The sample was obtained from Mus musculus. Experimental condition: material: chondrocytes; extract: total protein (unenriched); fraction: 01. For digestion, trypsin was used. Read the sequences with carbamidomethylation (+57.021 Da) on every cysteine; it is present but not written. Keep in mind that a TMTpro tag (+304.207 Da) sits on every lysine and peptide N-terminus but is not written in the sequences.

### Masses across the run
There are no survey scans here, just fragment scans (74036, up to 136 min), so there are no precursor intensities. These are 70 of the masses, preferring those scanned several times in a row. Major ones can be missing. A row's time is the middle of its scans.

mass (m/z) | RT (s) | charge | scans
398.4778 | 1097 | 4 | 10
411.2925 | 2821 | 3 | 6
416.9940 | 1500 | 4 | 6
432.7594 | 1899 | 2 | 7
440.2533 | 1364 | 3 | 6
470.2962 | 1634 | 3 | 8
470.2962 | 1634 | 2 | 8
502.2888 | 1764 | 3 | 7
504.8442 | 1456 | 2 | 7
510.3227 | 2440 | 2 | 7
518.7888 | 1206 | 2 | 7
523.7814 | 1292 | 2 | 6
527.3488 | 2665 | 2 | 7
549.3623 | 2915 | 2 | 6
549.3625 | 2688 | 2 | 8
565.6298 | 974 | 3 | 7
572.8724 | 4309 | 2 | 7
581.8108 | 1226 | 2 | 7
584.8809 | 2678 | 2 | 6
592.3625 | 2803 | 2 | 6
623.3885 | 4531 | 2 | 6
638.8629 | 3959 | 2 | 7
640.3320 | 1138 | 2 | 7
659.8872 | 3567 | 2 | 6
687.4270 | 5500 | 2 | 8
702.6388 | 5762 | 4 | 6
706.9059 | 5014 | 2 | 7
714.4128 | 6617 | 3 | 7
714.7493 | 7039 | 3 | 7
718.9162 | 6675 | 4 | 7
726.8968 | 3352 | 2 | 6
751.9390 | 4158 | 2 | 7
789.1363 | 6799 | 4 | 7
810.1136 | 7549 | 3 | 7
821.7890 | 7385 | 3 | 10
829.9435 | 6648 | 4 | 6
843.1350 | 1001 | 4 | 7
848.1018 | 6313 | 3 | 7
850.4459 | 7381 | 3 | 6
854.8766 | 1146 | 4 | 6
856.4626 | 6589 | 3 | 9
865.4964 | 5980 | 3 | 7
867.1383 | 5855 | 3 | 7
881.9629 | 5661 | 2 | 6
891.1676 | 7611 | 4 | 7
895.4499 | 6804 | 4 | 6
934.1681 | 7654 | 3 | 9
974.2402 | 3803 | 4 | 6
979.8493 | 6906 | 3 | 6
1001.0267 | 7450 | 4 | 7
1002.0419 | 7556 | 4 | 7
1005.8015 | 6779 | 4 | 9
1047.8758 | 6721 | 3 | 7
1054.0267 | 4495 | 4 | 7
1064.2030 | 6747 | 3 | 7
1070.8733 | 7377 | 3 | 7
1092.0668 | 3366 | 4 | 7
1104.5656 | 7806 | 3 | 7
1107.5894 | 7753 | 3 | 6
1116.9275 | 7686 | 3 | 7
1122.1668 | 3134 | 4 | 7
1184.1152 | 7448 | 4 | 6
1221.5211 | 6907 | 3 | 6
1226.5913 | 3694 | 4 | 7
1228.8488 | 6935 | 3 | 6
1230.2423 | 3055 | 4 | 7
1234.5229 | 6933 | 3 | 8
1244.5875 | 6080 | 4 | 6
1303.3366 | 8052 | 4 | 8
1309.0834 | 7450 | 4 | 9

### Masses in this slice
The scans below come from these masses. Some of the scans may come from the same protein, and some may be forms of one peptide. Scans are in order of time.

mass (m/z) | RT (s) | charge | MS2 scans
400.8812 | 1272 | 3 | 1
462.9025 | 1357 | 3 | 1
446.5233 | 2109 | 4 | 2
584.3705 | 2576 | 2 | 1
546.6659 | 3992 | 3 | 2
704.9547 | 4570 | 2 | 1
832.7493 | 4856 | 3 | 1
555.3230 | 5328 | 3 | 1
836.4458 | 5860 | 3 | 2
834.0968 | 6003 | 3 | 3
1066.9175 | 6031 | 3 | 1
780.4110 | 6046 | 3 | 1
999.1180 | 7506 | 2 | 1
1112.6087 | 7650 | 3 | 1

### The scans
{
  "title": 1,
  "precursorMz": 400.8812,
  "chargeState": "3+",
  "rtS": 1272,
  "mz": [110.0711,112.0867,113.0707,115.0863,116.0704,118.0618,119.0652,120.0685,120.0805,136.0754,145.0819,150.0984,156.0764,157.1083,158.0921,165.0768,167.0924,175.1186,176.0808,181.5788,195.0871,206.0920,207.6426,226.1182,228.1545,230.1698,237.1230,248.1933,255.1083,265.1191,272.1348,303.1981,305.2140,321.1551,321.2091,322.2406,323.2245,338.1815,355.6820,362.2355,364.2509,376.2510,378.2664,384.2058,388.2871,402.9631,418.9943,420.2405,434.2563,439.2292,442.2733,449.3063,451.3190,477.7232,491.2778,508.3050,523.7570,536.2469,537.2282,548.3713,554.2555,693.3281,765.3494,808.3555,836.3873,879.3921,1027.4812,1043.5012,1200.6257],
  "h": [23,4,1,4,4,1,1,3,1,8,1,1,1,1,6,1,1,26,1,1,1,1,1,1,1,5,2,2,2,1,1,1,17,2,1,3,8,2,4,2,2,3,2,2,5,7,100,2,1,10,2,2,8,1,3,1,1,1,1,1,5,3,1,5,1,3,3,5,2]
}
Annotated peaks: 175.1186 -> y1 +R, 338.1815 -> y2 +Y, 439.2292 -> y3 +T, 554.2555 -> y4 +D, 355.6820 -> y5^2+ +R, 376.2510 -> b1 +A, 491.2778 -> b2 +D, 157.1083 -> y1-H2O, 158.0921 -> y1-NH3, 321.1551 -> y2-NH3, 536.2469 -> y4-H2O, 537.2282 -> y4-NH3, 693.3281 -> y5-NH3, 808.3555 -> y6-NH3, 1200.6257 -> p, 112.0867 -> imm R-NH3, 136.0754 -> imm Y, 305.2140 -> cleaved tag
Assignment: ADRDTYR (99%)

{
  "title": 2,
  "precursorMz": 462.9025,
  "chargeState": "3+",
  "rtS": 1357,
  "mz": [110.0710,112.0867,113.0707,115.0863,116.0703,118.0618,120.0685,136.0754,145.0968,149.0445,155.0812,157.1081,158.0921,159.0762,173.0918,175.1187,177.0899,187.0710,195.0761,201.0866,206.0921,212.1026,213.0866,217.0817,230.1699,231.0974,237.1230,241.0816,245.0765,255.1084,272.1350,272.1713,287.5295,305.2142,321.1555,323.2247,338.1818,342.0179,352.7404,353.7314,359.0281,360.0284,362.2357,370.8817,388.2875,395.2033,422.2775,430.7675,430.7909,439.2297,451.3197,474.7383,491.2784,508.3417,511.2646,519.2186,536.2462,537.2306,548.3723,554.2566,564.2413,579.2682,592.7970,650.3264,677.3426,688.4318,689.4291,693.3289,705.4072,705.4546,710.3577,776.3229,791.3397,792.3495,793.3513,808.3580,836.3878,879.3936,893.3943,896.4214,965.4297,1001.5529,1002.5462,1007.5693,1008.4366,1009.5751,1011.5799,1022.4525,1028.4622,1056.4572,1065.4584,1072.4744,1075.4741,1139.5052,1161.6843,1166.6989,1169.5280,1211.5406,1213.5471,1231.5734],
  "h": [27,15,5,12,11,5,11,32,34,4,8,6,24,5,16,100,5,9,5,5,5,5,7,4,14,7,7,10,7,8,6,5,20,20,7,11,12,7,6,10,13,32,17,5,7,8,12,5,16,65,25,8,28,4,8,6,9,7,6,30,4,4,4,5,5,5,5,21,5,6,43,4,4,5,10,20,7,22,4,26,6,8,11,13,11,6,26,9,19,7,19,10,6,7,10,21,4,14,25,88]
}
Against scan 1, the neutral mass is about 186.06 Da heavier. Recurring here: that scan's y1, y2, y3 and y4. Shifted by that mass: scan 1's b2 to 677.3426 (b4 here).
Annotated peaks: 175.1187 -> y1 +R, 338.1818 -> y2 +Y, 439.2297 -> y3 +T, 554.2566 -> y4 +D, 710.3577 -> y5 +R, 896.4214 -> y7 +AD, 362.2357 -> b1 +G, 491.2784 -> b2 +E, 677.3426 -> b4 +AD, 474.7383 -> b6^2+ +RD, 157.1081 -> y1-H2O, 158.0921 -> y1-NH3, 321.1555 -> y2-NH3, 536.2462 -> y4-H2O, 537.2306 -> y4-NH3, 693.3289 -> y5-NH3, 808.3580 -> y6-NH3, 879.3936 -> y7-NH3, 1008.4366 -> y8-NH3, 112.0867 -> imm R-NH3, 136.0754 -> imm Y, 305.2142 -> cleaved tag
Assignment: GEADRDTYR (99%)

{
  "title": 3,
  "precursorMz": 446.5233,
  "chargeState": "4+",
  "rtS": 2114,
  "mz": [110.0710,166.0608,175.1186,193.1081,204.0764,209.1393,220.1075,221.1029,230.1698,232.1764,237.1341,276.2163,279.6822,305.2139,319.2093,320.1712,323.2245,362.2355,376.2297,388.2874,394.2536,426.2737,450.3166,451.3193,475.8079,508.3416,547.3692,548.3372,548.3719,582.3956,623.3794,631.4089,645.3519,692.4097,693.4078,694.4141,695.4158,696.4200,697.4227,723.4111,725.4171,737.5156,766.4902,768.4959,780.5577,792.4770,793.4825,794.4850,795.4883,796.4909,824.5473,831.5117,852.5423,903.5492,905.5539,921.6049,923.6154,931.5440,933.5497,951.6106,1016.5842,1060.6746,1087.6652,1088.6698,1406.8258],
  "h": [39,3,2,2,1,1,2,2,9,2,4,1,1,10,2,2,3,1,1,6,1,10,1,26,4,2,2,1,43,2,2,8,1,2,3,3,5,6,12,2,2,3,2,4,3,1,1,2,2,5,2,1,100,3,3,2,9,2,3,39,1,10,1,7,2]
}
Annotated peaks: 451.3193 -> y1 +K, 548.3719 -> y2 +P, 737.5156 -> b1 +K, 852.5423 -> b2 +D, 951.6106 -> b3 +V, 1088.6698 -> b4 +H, 631.4089 -> y3-CH4SO, 824.5473 -> a2, 923.6154 -> a3, 1060.6746 -> a4, 209.1393 -> int(VH-CO), 237.1341 -> int(VH), 110.0710 -> imm H, 305.2139 -> cleaved tag
Assignment: KDVHM[Oxidation]PK (99%)

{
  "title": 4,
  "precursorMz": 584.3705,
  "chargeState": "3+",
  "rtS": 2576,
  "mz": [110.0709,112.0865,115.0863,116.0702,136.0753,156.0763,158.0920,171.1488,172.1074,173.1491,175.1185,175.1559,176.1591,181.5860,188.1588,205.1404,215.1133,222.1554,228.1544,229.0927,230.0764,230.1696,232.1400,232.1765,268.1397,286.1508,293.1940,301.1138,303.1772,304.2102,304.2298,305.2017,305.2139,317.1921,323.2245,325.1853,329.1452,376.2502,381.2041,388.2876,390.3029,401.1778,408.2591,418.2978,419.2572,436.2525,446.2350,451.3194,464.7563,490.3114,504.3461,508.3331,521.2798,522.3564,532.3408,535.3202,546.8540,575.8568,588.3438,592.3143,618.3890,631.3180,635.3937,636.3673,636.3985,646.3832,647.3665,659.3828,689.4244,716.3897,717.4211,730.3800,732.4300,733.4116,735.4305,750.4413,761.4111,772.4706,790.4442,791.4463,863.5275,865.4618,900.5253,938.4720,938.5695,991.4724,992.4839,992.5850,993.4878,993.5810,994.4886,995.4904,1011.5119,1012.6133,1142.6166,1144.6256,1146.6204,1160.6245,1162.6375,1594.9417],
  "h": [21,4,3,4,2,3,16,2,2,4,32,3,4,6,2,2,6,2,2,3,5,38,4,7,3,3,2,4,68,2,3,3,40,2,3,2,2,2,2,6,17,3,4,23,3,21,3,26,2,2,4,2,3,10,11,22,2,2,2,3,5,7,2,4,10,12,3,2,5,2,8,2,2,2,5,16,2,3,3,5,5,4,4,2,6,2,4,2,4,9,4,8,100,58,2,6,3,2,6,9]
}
Annotated peaks: no assignments
Assignment: unassigned

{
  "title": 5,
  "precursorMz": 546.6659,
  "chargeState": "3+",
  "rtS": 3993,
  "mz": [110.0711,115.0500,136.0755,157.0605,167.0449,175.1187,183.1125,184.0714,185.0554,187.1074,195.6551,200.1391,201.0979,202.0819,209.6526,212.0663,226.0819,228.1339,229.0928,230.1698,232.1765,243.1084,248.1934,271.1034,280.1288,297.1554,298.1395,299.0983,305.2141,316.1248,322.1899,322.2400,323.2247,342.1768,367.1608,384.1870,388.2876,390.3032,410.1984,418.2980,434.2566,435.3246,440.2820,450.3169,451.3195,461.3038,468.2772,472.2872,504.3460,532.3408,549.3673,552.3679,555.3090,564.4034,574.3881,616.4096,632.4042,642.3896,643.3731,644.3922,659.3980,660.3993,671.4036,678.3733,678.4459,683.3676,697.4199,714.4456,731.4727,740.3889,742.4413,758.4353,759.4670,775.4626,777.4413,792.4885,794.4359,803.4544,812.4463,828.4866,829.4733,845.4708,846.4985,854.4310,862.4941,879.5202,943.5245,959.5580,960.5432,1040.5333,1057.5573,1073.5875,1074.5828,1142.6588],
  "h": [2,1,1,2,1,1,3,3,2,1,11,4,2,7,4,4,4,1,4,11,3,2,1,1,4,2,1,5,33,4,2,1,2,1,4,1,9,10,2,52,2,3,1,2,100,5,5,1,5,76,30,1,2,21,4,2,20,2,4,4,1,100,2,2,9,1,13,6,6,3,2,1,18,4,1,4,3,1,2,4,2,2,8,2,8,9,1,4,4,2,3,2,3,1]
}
Annotated peaks: 451.3195 -> y1 +K, 564.4034 -> y2 +I, 678.4459 -> y3 +N, 792.4885 -> y4 +N, 879.5202 -> y5 +S, 418.2980 -> b1 +L, 532.3408 -> b2 +N, 660.3993 -> b3 +Q, 759.4670 -> b4 +V, 846.4985 -> b5 +S, 960.5432 -> b6 +N, 1074.5828 -> b7 +N, 775.4626 -> y4-NH3, 862.4941 -> y5-NH3, 642.3896 -> b3-H2O, 643.3731 -> b3-NH3, 742.4413 -> b4-NH3, 828.4866 -> b5-H2O, 829.4733 -> b5-NH3, 943.5245 -> b6-NH3, 1057.5573 -> b7-NH3, 390.3032 -> a1, 504.3460 -> a2, 632.4042 -> a3, 731.4727 -> a4, 184.0714 -> int(SN-H2O), 187.1074 -> int(VS), 200.1391 -> int(QV-CO), 201.0979 -> int(NN-CO), 202.0819 -> int(SN), 228.1339 -> int(QV), 229.0928 -> int(NN), 243.1084 -> int(NQ), 316.1248 -> int(SNN), 342.1768 -> int(NQV), 305.2141 -> cleaved tag
Assignment: LNQVSNNIK (99%)

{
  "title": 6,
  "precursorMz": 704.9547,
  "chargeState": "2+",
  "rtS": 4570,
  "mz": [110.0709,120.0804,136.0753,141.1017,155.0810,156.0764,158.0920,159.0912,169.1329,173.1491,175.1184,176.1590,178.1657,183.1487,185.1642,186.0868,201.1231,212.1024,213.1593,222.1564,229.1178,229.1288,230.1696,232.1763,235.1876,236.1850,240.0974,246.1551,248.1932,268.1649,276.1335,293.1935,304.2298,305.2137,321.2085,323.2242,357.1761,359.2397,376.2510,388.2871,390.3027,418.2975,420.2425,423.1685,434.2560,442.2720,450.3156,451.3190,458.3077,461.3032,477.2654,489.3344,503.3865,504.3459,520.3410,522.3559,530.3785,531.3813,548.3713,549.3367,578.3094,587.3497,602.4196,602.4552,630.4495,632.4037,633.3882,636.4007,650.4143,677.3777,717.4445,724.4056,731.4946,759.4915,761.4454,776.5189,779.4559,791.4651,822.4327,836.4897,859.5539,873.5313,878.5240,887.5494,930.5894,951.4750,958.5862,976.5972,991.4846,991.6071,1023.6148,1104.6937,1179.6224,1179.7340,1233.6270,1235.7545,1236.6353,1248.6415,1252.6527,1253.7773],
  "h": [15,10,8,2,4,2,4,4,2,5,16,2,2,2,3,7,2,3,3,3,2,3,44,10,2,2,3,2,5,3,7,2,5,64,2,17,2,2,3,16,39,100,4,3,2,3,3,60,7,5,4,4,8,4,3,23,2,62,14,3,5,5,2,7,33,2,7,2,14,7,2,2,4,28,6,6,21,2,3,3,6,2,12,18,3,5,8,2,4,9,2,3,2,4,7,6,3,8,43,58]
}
Annotated peaks: 451.3190 -> y1 +K, 522.3559 -> y2 +A, 650.4143 -> y3 +Q, 779.4559 -> y4 +E, 878.5240 -> y5 +V, 991.6071 -> y6 +L, 418.2975 -> b1 +L, 531.3813 -> b2 +L, 630.4495 -> b3 +V, 759.4915 -> b4 +E, 887.5494 -> b5 +Q, 958.5862 -> b6 +A, 504.3459 -> y2-H2O, 632.4037 -> y3-H2O, 633.3882 -> y3-NH3, 761.4454 -> y4-H2O, 390.3027 -> a1, 503.3865 -> a2, 602.4552 -> a3, 731.4946 -> a4, 859.5539 -> a5, 930.5894 -> a6, 185.1642 -> int(LV-CO), 201.1231 -> int(VE-CO), 213.1593 -> int(LV), 229.1178 -> int(VE), 357.1761 -> int(VEQ), 305.2137 -> cleaved tag
Assignment: LLVEQAK (99%)
Probably co-isolated: IMSGEEVLAR, 2+, precursor 704.89. Ions: 175.1184 -> y1, 246.1551 -> y2, 359.2397 -> y3, 458.3077 -> y4, 549.3367 -> b2, 587.3497 -> y5, 822.4327 -> b5, 951.4750 -> b6, 991.4846 -> y9

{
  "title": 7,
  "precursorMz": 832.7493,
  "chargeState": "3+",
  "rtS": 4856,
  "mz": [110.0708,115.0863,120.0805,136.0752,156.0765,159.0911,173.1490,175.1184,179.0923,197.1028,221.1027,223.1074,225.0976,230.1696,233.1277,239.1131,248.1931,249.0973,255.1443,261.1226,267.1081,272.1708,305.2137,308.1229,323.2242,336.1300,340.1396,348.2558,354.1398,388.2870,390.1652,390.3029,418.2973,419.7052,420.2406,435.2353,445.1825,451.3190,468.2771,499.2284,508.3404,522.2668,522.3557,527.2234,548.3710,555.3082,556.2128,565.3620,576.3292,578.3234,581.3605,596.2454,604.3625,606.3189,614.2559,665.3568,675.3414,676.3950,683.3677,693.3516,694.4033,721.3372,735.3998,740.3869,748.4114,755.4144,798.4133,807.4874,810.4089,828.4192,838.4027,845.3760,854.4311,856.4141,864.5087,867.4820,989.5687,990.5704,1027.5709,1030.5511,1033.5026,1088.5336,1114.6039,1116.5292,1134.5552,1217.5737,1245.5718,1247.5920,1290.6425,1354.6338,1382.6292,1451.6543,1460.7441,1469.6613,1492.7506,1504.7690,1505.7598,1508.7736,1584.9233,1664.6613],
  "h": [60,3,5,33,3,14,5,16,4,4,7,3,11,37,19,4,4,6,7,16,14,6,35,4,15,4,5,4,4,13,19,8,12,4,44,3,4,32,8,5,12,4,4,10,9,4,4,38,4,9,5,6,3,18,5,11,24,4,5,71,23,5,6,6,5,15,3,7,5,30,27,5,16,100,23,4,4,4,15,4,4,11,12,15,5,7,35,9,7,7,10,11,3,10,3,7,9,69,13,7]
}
Annotated peaks: 451.3190 -> y1 +K, 508.3404 -> y2 +G, 565.3620 -> y3 +G, 694.4033 -> y4 +E, 807.4874 -> y5 +L, 864.5087 -> y6 +G, 1027.5709 -> y7 +Y, 1114.6039 -> y8 +S, 420.2406 -> b1 +D, 606.3189 -> b2 +W, 693.3516 -> b3 +S, 856.4141 -> b4 +Y, 1116.5292 -> b6 +PY, 1245.5718 -> b7 +E, 1382.6292 -> b8 +H, 1469.6613 -> b9 +S, 845.3760 -> b11^2+ +YG, 676.3950 -> y4-H2O, 675.3414 -> b3-H2O, 838.4027 -> b4-H2O, 1451.6543 -> b9-H2O, 578.3234 -> a2, 665.3568 -> a3, 828.4192 -> a4, 1088.5336 -> a6, 1217.5737 -> a7, 1354.6338 -> a8, 197.1028 -> int(HS-CO), 225.0976 -> int(HS), 233.1277 -> int(YP-CO), 239.1131 -> int(EH-CO), 249.0973 -> int(EH-H2O), 261.1226 -> int(YP), 267.1081 -> int(EH), 308.1229 -> int(SYG), 336.1300 -> int(EHS-H2O), 354.1398 -> int(EHS), 390.1652 -> int(PYE), 445.1825 -> int(HSYG), 527.2234 -> int(PYEH), 614.2559 -> int(PYEHS), 110.0708 -> imm H, 136.0752 -> imm Y, 159.0911 -> imm W, 305.2137 -> cleaved tag
Assignment: DWSYPYEHSYGLEGGK (99%)

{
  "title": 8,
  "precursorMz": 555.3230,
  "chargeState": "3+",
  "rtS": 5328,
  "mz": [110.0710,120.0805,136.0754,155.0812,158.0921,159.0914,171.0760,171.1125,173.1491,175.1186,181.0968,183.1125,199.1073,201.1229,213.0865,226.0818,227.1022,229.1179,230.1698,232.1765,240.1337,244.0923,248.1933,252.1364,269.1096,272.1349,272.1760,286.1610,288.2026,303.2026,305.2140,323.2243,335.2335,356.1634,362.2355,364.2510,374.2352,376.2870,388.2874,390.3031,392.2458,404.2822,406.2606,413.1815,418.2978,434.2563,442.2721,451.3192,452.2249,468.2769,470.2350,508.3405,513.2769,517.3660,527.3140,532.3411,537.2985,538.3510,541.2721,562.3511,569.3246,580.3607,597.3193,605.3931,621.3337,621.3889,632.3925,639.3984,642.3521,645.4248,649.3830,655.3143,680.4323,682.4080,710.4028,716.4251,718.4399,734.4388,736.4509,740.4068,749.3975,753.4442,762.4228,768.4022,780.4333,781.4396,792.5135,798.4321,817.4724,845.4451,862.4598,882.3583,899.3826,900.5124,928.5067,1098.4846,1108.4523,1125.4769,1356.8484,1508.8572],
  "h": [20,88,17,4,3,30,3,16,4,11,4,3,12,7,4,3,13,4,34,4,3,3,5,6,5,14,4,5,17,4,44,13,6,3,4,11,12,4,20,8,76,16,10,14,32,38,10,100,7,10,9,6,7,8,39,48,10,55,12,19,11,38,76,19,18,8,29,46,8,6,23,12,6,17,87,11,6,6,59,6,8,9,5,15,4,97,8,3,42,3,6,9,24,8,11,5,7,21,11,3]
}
Annotated peaks: 451.3192 -> y1 +K, 538.3510 -> y2 +S, 639.3984 -> y3 +T, 736.4509 -> y4 +P, 434.2563 -> b1 +E, 597.3193 -> b2 +Y, 710.4028 -> b3 +L, 781.4396 -> b4 +A, 928.5067 -> b5 +F, 621.3889 -> y3-H2O, 718.4399 -> y4-H2O, 406.2606 -> a1, 569.3246 -> a2, 682.4080 -> a3, 753.4442 -> a4, 900.5124 -> a5, 171.1125 -> int(PT-CO), 181.0968 -> int(PT-H2O), 199.1073 -> int(PT), 120.0805 -> imm F, 136.0754 -> imm Y, 305.2140 -> cleaved tag
Assignment: EYLAFPTSK (99%)

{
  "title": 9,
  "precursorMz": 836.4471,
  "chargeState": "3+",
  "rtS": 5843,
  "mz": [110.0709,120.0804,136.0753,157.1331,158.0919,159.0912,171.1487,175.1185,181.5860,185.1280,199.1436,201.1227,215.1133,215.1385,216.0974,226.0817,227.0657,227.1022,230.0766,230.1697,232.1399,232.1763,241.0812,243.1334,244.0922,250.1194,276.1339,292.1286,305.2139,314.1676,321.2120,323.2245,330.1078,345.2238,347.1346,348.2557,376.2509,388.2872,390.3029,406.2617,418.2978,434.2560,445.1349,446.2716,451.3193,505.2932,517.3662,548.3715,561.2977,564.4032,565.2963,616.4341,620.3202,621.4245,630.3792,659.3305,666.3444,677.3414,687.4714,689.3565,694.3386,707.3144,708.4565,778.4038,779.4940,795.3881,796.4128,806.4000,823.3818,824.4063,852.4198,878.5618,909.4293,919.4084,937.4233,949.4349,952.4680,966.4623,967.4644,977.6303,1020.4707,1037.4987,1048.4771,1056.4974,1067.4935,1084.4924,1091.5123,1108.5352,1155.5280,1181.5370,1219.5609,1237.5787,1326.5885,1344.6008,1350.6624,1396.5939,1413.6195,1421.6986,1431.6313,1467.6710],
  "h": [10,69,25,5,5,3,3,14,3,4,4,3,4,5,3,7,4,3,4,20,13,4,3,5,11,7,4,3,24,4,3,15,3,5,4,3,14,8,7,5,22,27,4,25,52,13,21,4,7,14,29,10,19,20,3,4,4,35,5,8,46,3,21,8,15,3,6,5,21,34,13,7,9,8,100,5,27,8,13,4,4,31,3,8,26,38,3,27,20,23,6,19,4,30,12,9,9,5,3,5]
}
Annotated peaks: 451.3193 -> y1 +K, 564.4032 -> y2 +L, 621.4245 -> y3 +G, 708.4565 -> y4 +S, 779.4940 -> y5 +A, 878.5618 -> y6 +V, 977.6303 -> y7 +V, 376.2509 -> b1 +A, 505.2932 -> b2 +E, 620.3202 -> b3 +N[Deamidated], 677.3414 -> b4 +G, 824.4063 -> b5 +F, 952.4680 -> b6 +Q, 1067.4935 -> b7 +D, 1181.5370 -> b8 +N, 1344.6008 -> b9 +Y, 1431.6313 -> b10 +S, 659.3305 -> b4-H2O, 806.4000 -> b5-H2O, 1326.5885 -> b9-H2O, 1413.6195 -> b10-H2O, 348.2557 -> a1, 796.4128 -> a5, 216.0974 -> int(ASG), 120.0804 -> imm F, 136.0753 -> imm Y, 305.2139 -> cleaved tag
Assignment: AEN[Deamidated]GFQDNYSVVVASGLK (99%)

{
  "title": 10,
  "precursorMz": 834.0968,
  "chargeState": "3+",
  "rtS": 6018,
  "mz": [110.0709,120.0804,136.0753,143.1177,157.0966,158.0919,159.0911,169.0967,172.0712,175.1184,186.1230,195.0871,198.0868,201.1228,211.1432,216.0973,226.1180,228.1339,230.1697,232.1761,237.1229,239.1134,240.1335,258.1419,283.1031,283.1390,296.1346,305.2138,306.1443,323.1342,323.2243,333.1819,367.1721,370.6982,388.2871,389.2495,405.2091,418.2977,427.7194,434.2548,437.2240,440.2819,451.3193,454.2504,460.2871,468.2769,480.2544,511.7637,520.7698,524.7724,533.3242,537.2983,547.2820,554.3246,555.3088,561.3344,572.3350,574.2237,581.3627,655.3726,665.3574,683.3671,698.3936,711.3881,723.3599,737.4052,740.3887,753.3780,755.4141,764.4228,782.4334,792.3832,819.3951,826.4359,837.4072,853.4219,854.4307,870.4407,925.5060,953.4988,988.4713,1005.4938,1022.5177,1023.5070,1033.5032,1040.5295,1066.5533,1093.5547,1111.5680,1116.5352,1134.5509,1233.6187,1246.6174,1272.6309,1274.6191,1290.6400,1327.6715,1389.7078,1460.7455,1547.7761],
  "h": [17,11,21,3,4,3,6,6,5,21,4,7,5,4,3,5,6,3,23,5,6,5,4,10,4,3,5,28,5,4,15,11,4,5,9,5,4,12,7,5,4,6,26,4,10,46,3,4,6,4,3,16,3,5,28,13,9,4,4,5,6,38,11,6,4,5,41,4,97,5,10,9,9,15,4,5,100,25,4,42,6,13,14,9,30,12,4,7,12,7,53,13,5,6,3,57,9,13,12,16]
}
Annotated peaks: no assignments
Assignment: unassigned

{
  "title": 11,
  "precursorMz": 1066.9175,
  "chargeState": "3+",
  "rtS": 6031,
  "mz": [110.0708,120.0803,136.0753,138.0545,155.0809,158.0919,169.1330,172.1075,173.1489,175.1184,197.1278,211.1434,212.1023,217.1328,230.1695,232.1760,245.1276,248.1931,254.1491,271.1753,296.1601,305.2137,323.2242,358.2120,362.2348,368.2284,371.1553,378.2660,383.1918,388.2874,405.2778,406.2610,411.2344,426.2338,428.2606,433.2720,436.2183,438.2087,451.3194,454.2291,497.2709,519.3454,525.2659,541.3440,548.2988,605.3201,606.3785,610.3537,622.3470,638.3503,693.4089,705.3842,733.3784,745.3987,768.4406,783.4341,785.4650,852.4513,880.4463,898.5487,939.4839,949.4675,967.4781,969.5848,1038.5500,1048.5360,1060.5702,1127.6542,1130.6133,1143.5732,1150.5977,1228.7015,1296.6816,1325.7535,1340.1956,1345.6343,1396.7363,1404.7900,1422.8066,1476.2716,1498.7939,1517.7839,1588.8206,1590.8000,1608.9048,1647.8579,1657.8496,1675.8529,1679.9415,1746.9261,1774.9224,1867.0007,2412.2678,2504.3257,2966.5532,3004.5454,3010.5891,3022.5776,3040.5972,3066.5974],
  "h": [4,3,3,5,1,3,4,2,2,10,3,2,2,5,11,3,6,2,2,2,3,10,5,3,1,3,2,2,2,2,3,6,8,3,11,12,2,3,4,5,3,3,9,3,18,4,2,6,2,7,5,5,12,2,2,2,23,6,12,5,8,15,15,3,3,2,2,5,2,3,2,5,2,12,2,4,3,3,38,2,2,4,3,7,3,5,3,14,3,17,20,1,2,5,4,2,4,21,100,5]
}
Annotated peaks: no assignments
Assignment: unassigned
Seems to contain ions of: TLSSPSNRPSGEASVPPTSAALPFLPVGR, 3+, precursor 1066.25. Ions: 175.1184 -> y1, 428.2606 -> y4, 519.3454 -> b2, 541.3440 -> y5, 606.3785 -> b3, 693.4089 -> b4, 785.4650 -> y7, 898.5487 -> y8, 969.5848 -> y9, 1127.6542 -> y11, 1228.7015 -> y12, 1325.7535 -> y13, 1422.8066 -> y14, 1517.7839 -> b12, 1588.8206 -> b13, 1608.9048 -> y16, 1675.8529 -> b14, 1679.9415 -> y17, 1774.9224 -> b15, 2412.2678 -> b22, 2504.3257 -> y25

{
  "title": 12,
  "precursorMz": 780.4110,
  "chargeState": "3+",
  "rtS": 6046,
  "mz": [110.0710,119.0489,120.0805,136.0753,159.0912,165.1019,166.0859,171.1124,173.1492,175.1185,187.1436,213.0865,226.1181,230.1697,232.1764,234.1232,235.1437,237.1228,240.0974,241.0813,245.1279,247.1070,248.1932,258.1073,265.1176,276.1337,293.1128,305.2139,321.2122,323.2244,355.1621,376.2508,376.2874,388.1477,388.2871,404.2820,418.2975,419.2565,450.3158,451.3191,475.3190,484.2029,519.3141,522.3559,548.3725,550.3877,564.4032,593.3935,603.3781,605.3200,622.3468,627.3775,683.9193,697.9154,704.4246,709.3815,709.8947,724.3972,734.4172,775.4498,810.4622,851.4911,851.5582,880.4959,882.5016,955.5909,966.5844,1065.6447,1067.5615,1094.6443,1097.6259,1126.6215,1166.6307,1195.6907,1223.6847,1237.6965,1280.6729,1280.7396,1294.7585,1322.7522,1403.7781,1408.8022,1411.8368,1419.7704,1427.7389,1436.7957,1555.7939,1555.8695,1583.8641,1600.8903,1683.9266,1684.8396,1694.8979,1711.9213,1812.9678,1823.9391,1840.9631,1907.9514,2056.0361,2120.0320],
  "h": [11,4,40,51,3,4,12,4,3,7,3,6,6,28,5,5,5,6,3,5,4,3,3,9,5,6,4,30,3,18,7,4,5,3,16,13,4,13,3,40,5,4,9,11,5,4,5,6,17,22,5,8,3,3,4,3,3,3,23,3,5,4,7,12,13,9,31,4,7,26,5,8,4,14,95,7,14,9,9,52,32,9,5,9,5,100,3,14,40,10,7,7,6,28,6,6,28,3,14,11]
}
Annotated peaks: 166.0859 -> y1 +F, 237.1228 -> y2 +A, 419.2565 -> b1 +N, 851.5582 -> b2 +K, 966.5844 -> b3 +D, 1094.6443 -> b4 +Q, 1223.6847 -> b5 +E, 1322.7522 -> b6 +V, 1436.7957 -> b7 +N, 1583.8641 -> b8 +F, 1711.9213 -> b9 +Q, 1840.9631 -> b10 +E, 1419.7704 -> b7-NH3, 709.8947 -> b7-H2O^2+, 1694.8979 -> b9-NH3, 1823.9391 -> b10-NH3, 1195.6907 -> a5, 1294.7585 -> a6, 1408.8022 -> a7, 1555.8695 -> a8, 1683.9266 -> a9, 1812.9678 -> a10, 171.1124 -> int(VA), 240.0974 -> int(QE-H2O), 258.1073 -> int(QE), 265.1176 -> int(EY-CO), 276.1337 -> int(FQ), 293.1128 -> int(EY), 120.0805 -> imm F, 136.0753 -> imm Y, 305.2139 -> cleaved tag
Assignment: NKDQEVNFQEYVAF (99%)

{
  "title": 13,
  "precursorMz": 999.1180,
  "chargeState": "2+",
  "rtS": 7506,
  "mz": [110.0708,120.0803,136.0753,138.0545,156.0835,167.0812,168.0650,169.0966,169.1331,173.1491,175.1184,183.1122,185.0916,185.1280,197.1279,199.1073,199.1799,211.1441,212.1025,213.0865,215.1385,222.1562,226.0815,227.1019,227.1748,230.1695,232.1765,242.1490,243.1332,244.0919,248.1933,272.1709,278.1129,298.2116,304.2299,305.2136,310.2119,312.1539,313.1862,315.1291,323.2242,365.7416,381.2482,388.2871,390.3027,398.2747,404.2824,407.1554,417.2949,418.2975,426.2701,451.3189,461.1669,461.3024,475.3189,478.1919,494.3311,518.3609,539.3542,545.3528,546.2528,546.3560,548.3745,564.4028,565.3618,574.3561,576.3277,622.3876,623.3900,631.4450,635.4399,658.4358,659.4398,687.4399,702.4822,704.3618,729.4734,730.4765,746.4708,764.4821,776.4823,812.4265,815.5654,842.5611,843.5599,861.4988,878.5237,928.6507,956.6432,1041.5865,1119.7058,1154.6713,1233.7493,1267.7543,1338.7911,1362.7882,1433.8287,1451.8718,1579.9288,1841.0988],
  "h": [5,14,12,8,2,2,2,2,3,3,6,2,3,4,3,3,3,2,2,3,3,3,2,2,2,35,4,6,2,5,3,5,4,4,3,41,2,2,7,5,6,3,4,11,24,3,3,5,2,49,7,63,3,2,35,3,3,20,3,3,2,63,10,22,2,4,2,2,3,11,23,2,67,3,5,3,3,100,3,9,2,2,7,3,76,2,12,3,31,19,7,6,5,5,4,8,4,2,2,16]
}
Annotated peaks: 451.3189 -> y1 +K, 564.4028 -> y2 +L, 635.4399 -> y3 +A, 764.4821 -> y4 +E, 878.5237 -> y5 +N, 1041.5865 -> y6 +Y, 1154.6713 -> y7 +I, 1267.7543 -> y8 +L, 1338.7911 -> y9 +A, 1451.8718 -> y10 +L, 1579.9288 -> y12 +GA, 418.2975 -> b1 +L, 475.3189 -> b2 +G, 546.3560 -> b3 +A, 659.4398 -> b4 +L, 730.4765 -> b5 +A, 843.5599 -> b6 +L, 956.6432 -> b7 +I, 1119.7058 -> b8 +Y, 1233.7493 -> b9 +N, 1362.7882 -> b10 +E, 1433.8287 -> b11 +A, 746.4708 -> y4-H2O, 861.4988 -> y5-NH3, 390.3027 -> a1, 518.3609 -> a3, 631.4450 -> a4, 702.4822 -> a5, 815.5654 -> a6, 928.6507 -> a7, 185.1280 -> int(AL), 199.1799 -> int(LI-CO), 226.0815 -> int(NE-H2O), 227.1748 -> int(LI), 242.1490 -> int(GAL), 244.0919 -> int(NE), 278.1129 -> int(YN), 298.2116 -> int(LAL), 313.1862 -> int(GALA), 315.1291 -> int(NEA), 407.1554 -> int(YNE), 478.1919 -> int(YNEA), 136.0753 -> imm Y, 305.2136 -> cleaved tag
Assignment: LGALALIYNEALK (99%)

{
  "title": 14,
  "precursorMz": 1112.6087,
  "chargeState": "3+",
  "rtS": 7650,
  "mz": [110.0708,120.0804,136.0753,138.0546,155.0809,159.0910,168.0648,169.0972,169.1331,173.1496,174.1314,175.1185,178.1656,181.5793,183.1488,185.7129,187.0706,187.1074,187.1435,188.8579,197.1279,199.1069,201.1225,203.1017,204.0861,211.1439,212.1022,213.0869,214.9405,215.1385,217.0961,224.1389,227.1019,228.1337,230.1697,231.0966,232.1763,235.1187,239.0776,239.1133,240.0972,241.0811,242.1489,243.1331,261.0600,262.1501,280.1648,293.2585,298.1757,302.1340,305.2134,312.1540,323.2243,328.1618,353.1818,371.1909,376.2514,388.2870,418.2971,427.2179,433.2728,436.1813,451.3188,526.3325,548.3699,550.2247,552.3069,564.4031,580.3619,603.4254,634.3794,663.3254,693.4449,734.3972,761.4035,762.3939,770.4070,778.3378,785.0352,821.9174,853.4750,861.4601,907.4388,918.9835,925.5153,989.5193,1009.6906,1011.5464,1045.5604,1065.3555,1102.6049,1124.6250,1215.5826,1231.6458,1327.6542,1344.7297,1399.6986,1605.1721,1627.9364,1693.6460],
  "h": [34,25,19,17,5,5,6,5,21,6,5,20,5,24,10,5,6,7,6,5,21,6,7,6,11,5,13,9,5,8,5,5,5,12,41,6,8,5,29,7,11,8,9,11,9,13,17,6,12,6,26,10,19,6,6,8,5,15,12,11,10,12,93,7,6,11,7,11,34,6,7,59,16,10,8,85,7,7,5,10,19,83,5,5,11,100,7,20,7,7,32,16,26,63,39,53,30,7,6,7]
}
Annotated peaks: 451.3188 -> y1 +K, 580.3619 -> y2 +E, 693.4449 -> y3 +I, 853.4750 -> y4 +C, 1011.5464 -> y6 +SA, 1124.6250 -> y7 +L, 433.2728 -> b1 +Q, 663.3254 -> b3 +DD, 762.3939 -> b4 +V, 861.4601 -> b5 +V, 989.5193 -> b6 +Q, 1102.6049 -> b7 +L, 1231.6458 -> b8 +E, 1344.7297 -> b9 +L, 734.3972 -> a4, 169.1331 -> int(PV-CO), 183.1488 -> int(LP-CO), 197.1279 -> int(PV), 201.1225 -> int(VT), 203.1017 -> int(TE-CO), 211.1439 -> int(LP), 213.0869 -> int(TE-H2O), 215.1385 -> int(LE-CO), 228.1337 -> int(VQ), 231.0966 -> int(TE), 242.1489 -> int(QL), 243.1331 -> int(LE), 280.1648 -> int(PVT-H2O), 298.1757 -> int(PVT), 302.1340 -> int(TEA), 328.1618 -> int(AQQ), 353.1818 -> int(QLE-H2O), 371.1909 -> int(QLE), 427.2179 -> int(PVTE), 305.2134 -> cleaved tag
Assignment: QDDVVQLELPVTEAQQLLSACIEK as its M+1 isotope (99%)

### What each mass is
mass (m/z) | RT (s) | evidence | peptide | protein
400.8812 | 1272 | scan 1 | ADRDTYR | Rps10
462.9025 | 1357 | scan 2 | GEADRDTYR | Rps10
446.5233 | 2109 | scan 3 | KDVHM[Oxidation]PK | Rps10
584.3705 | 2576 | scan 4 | unlabelled | -
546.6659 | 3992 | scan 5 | LNQVSNNIK | Hsd17b12
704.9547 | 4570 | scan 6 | LLVEQAK | Birc6
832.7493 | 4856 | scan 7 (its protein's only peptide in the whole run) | DWSYPYEHSYGLEGGK | Atl2 (rests on one peptide)
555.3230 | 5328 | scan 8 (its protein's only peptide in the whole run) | EYLAFPTSK | Smpd3 (rests on one peptide)
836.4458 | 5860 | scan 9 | AEN[Deamidated]GFQDNYSVVVASGLK | Birc6
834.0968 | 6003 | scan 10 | unlabelled | -
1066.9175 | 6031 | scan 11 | unlabelled | -
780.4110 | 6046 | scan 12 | NKDQEVNFQEYVAF | S100a6
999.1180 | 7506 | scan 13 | LGALALIYNEALK | S100a6
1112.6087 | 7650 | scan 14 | QDDVVQLELPVTEAQQLLSACIEK as its M+1 isotope | Birc6

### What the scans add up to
- Scans 1, 2 and 3: 3 peptides of Small ribosomal subunit protein eS10 (Rps10, P63325). These scans cover residues 25-31 and 120-128 of its 165 residues.
- Scans 6, 9 and 14: 3 peptides of Dual E2 ubiquitin-conjugating enzyme/E3 ubiquitin-protein ligase BIRC6 (Birc6, O88738). These scans cover residues 160-183, 2294-2300 and 3927-3944 of its 4882 residues.
- Scans 12 and 13: 2 peptides of Protein S100-A6 (S100a6, P14069). These scans cover residues 63-89 of its 89 residues.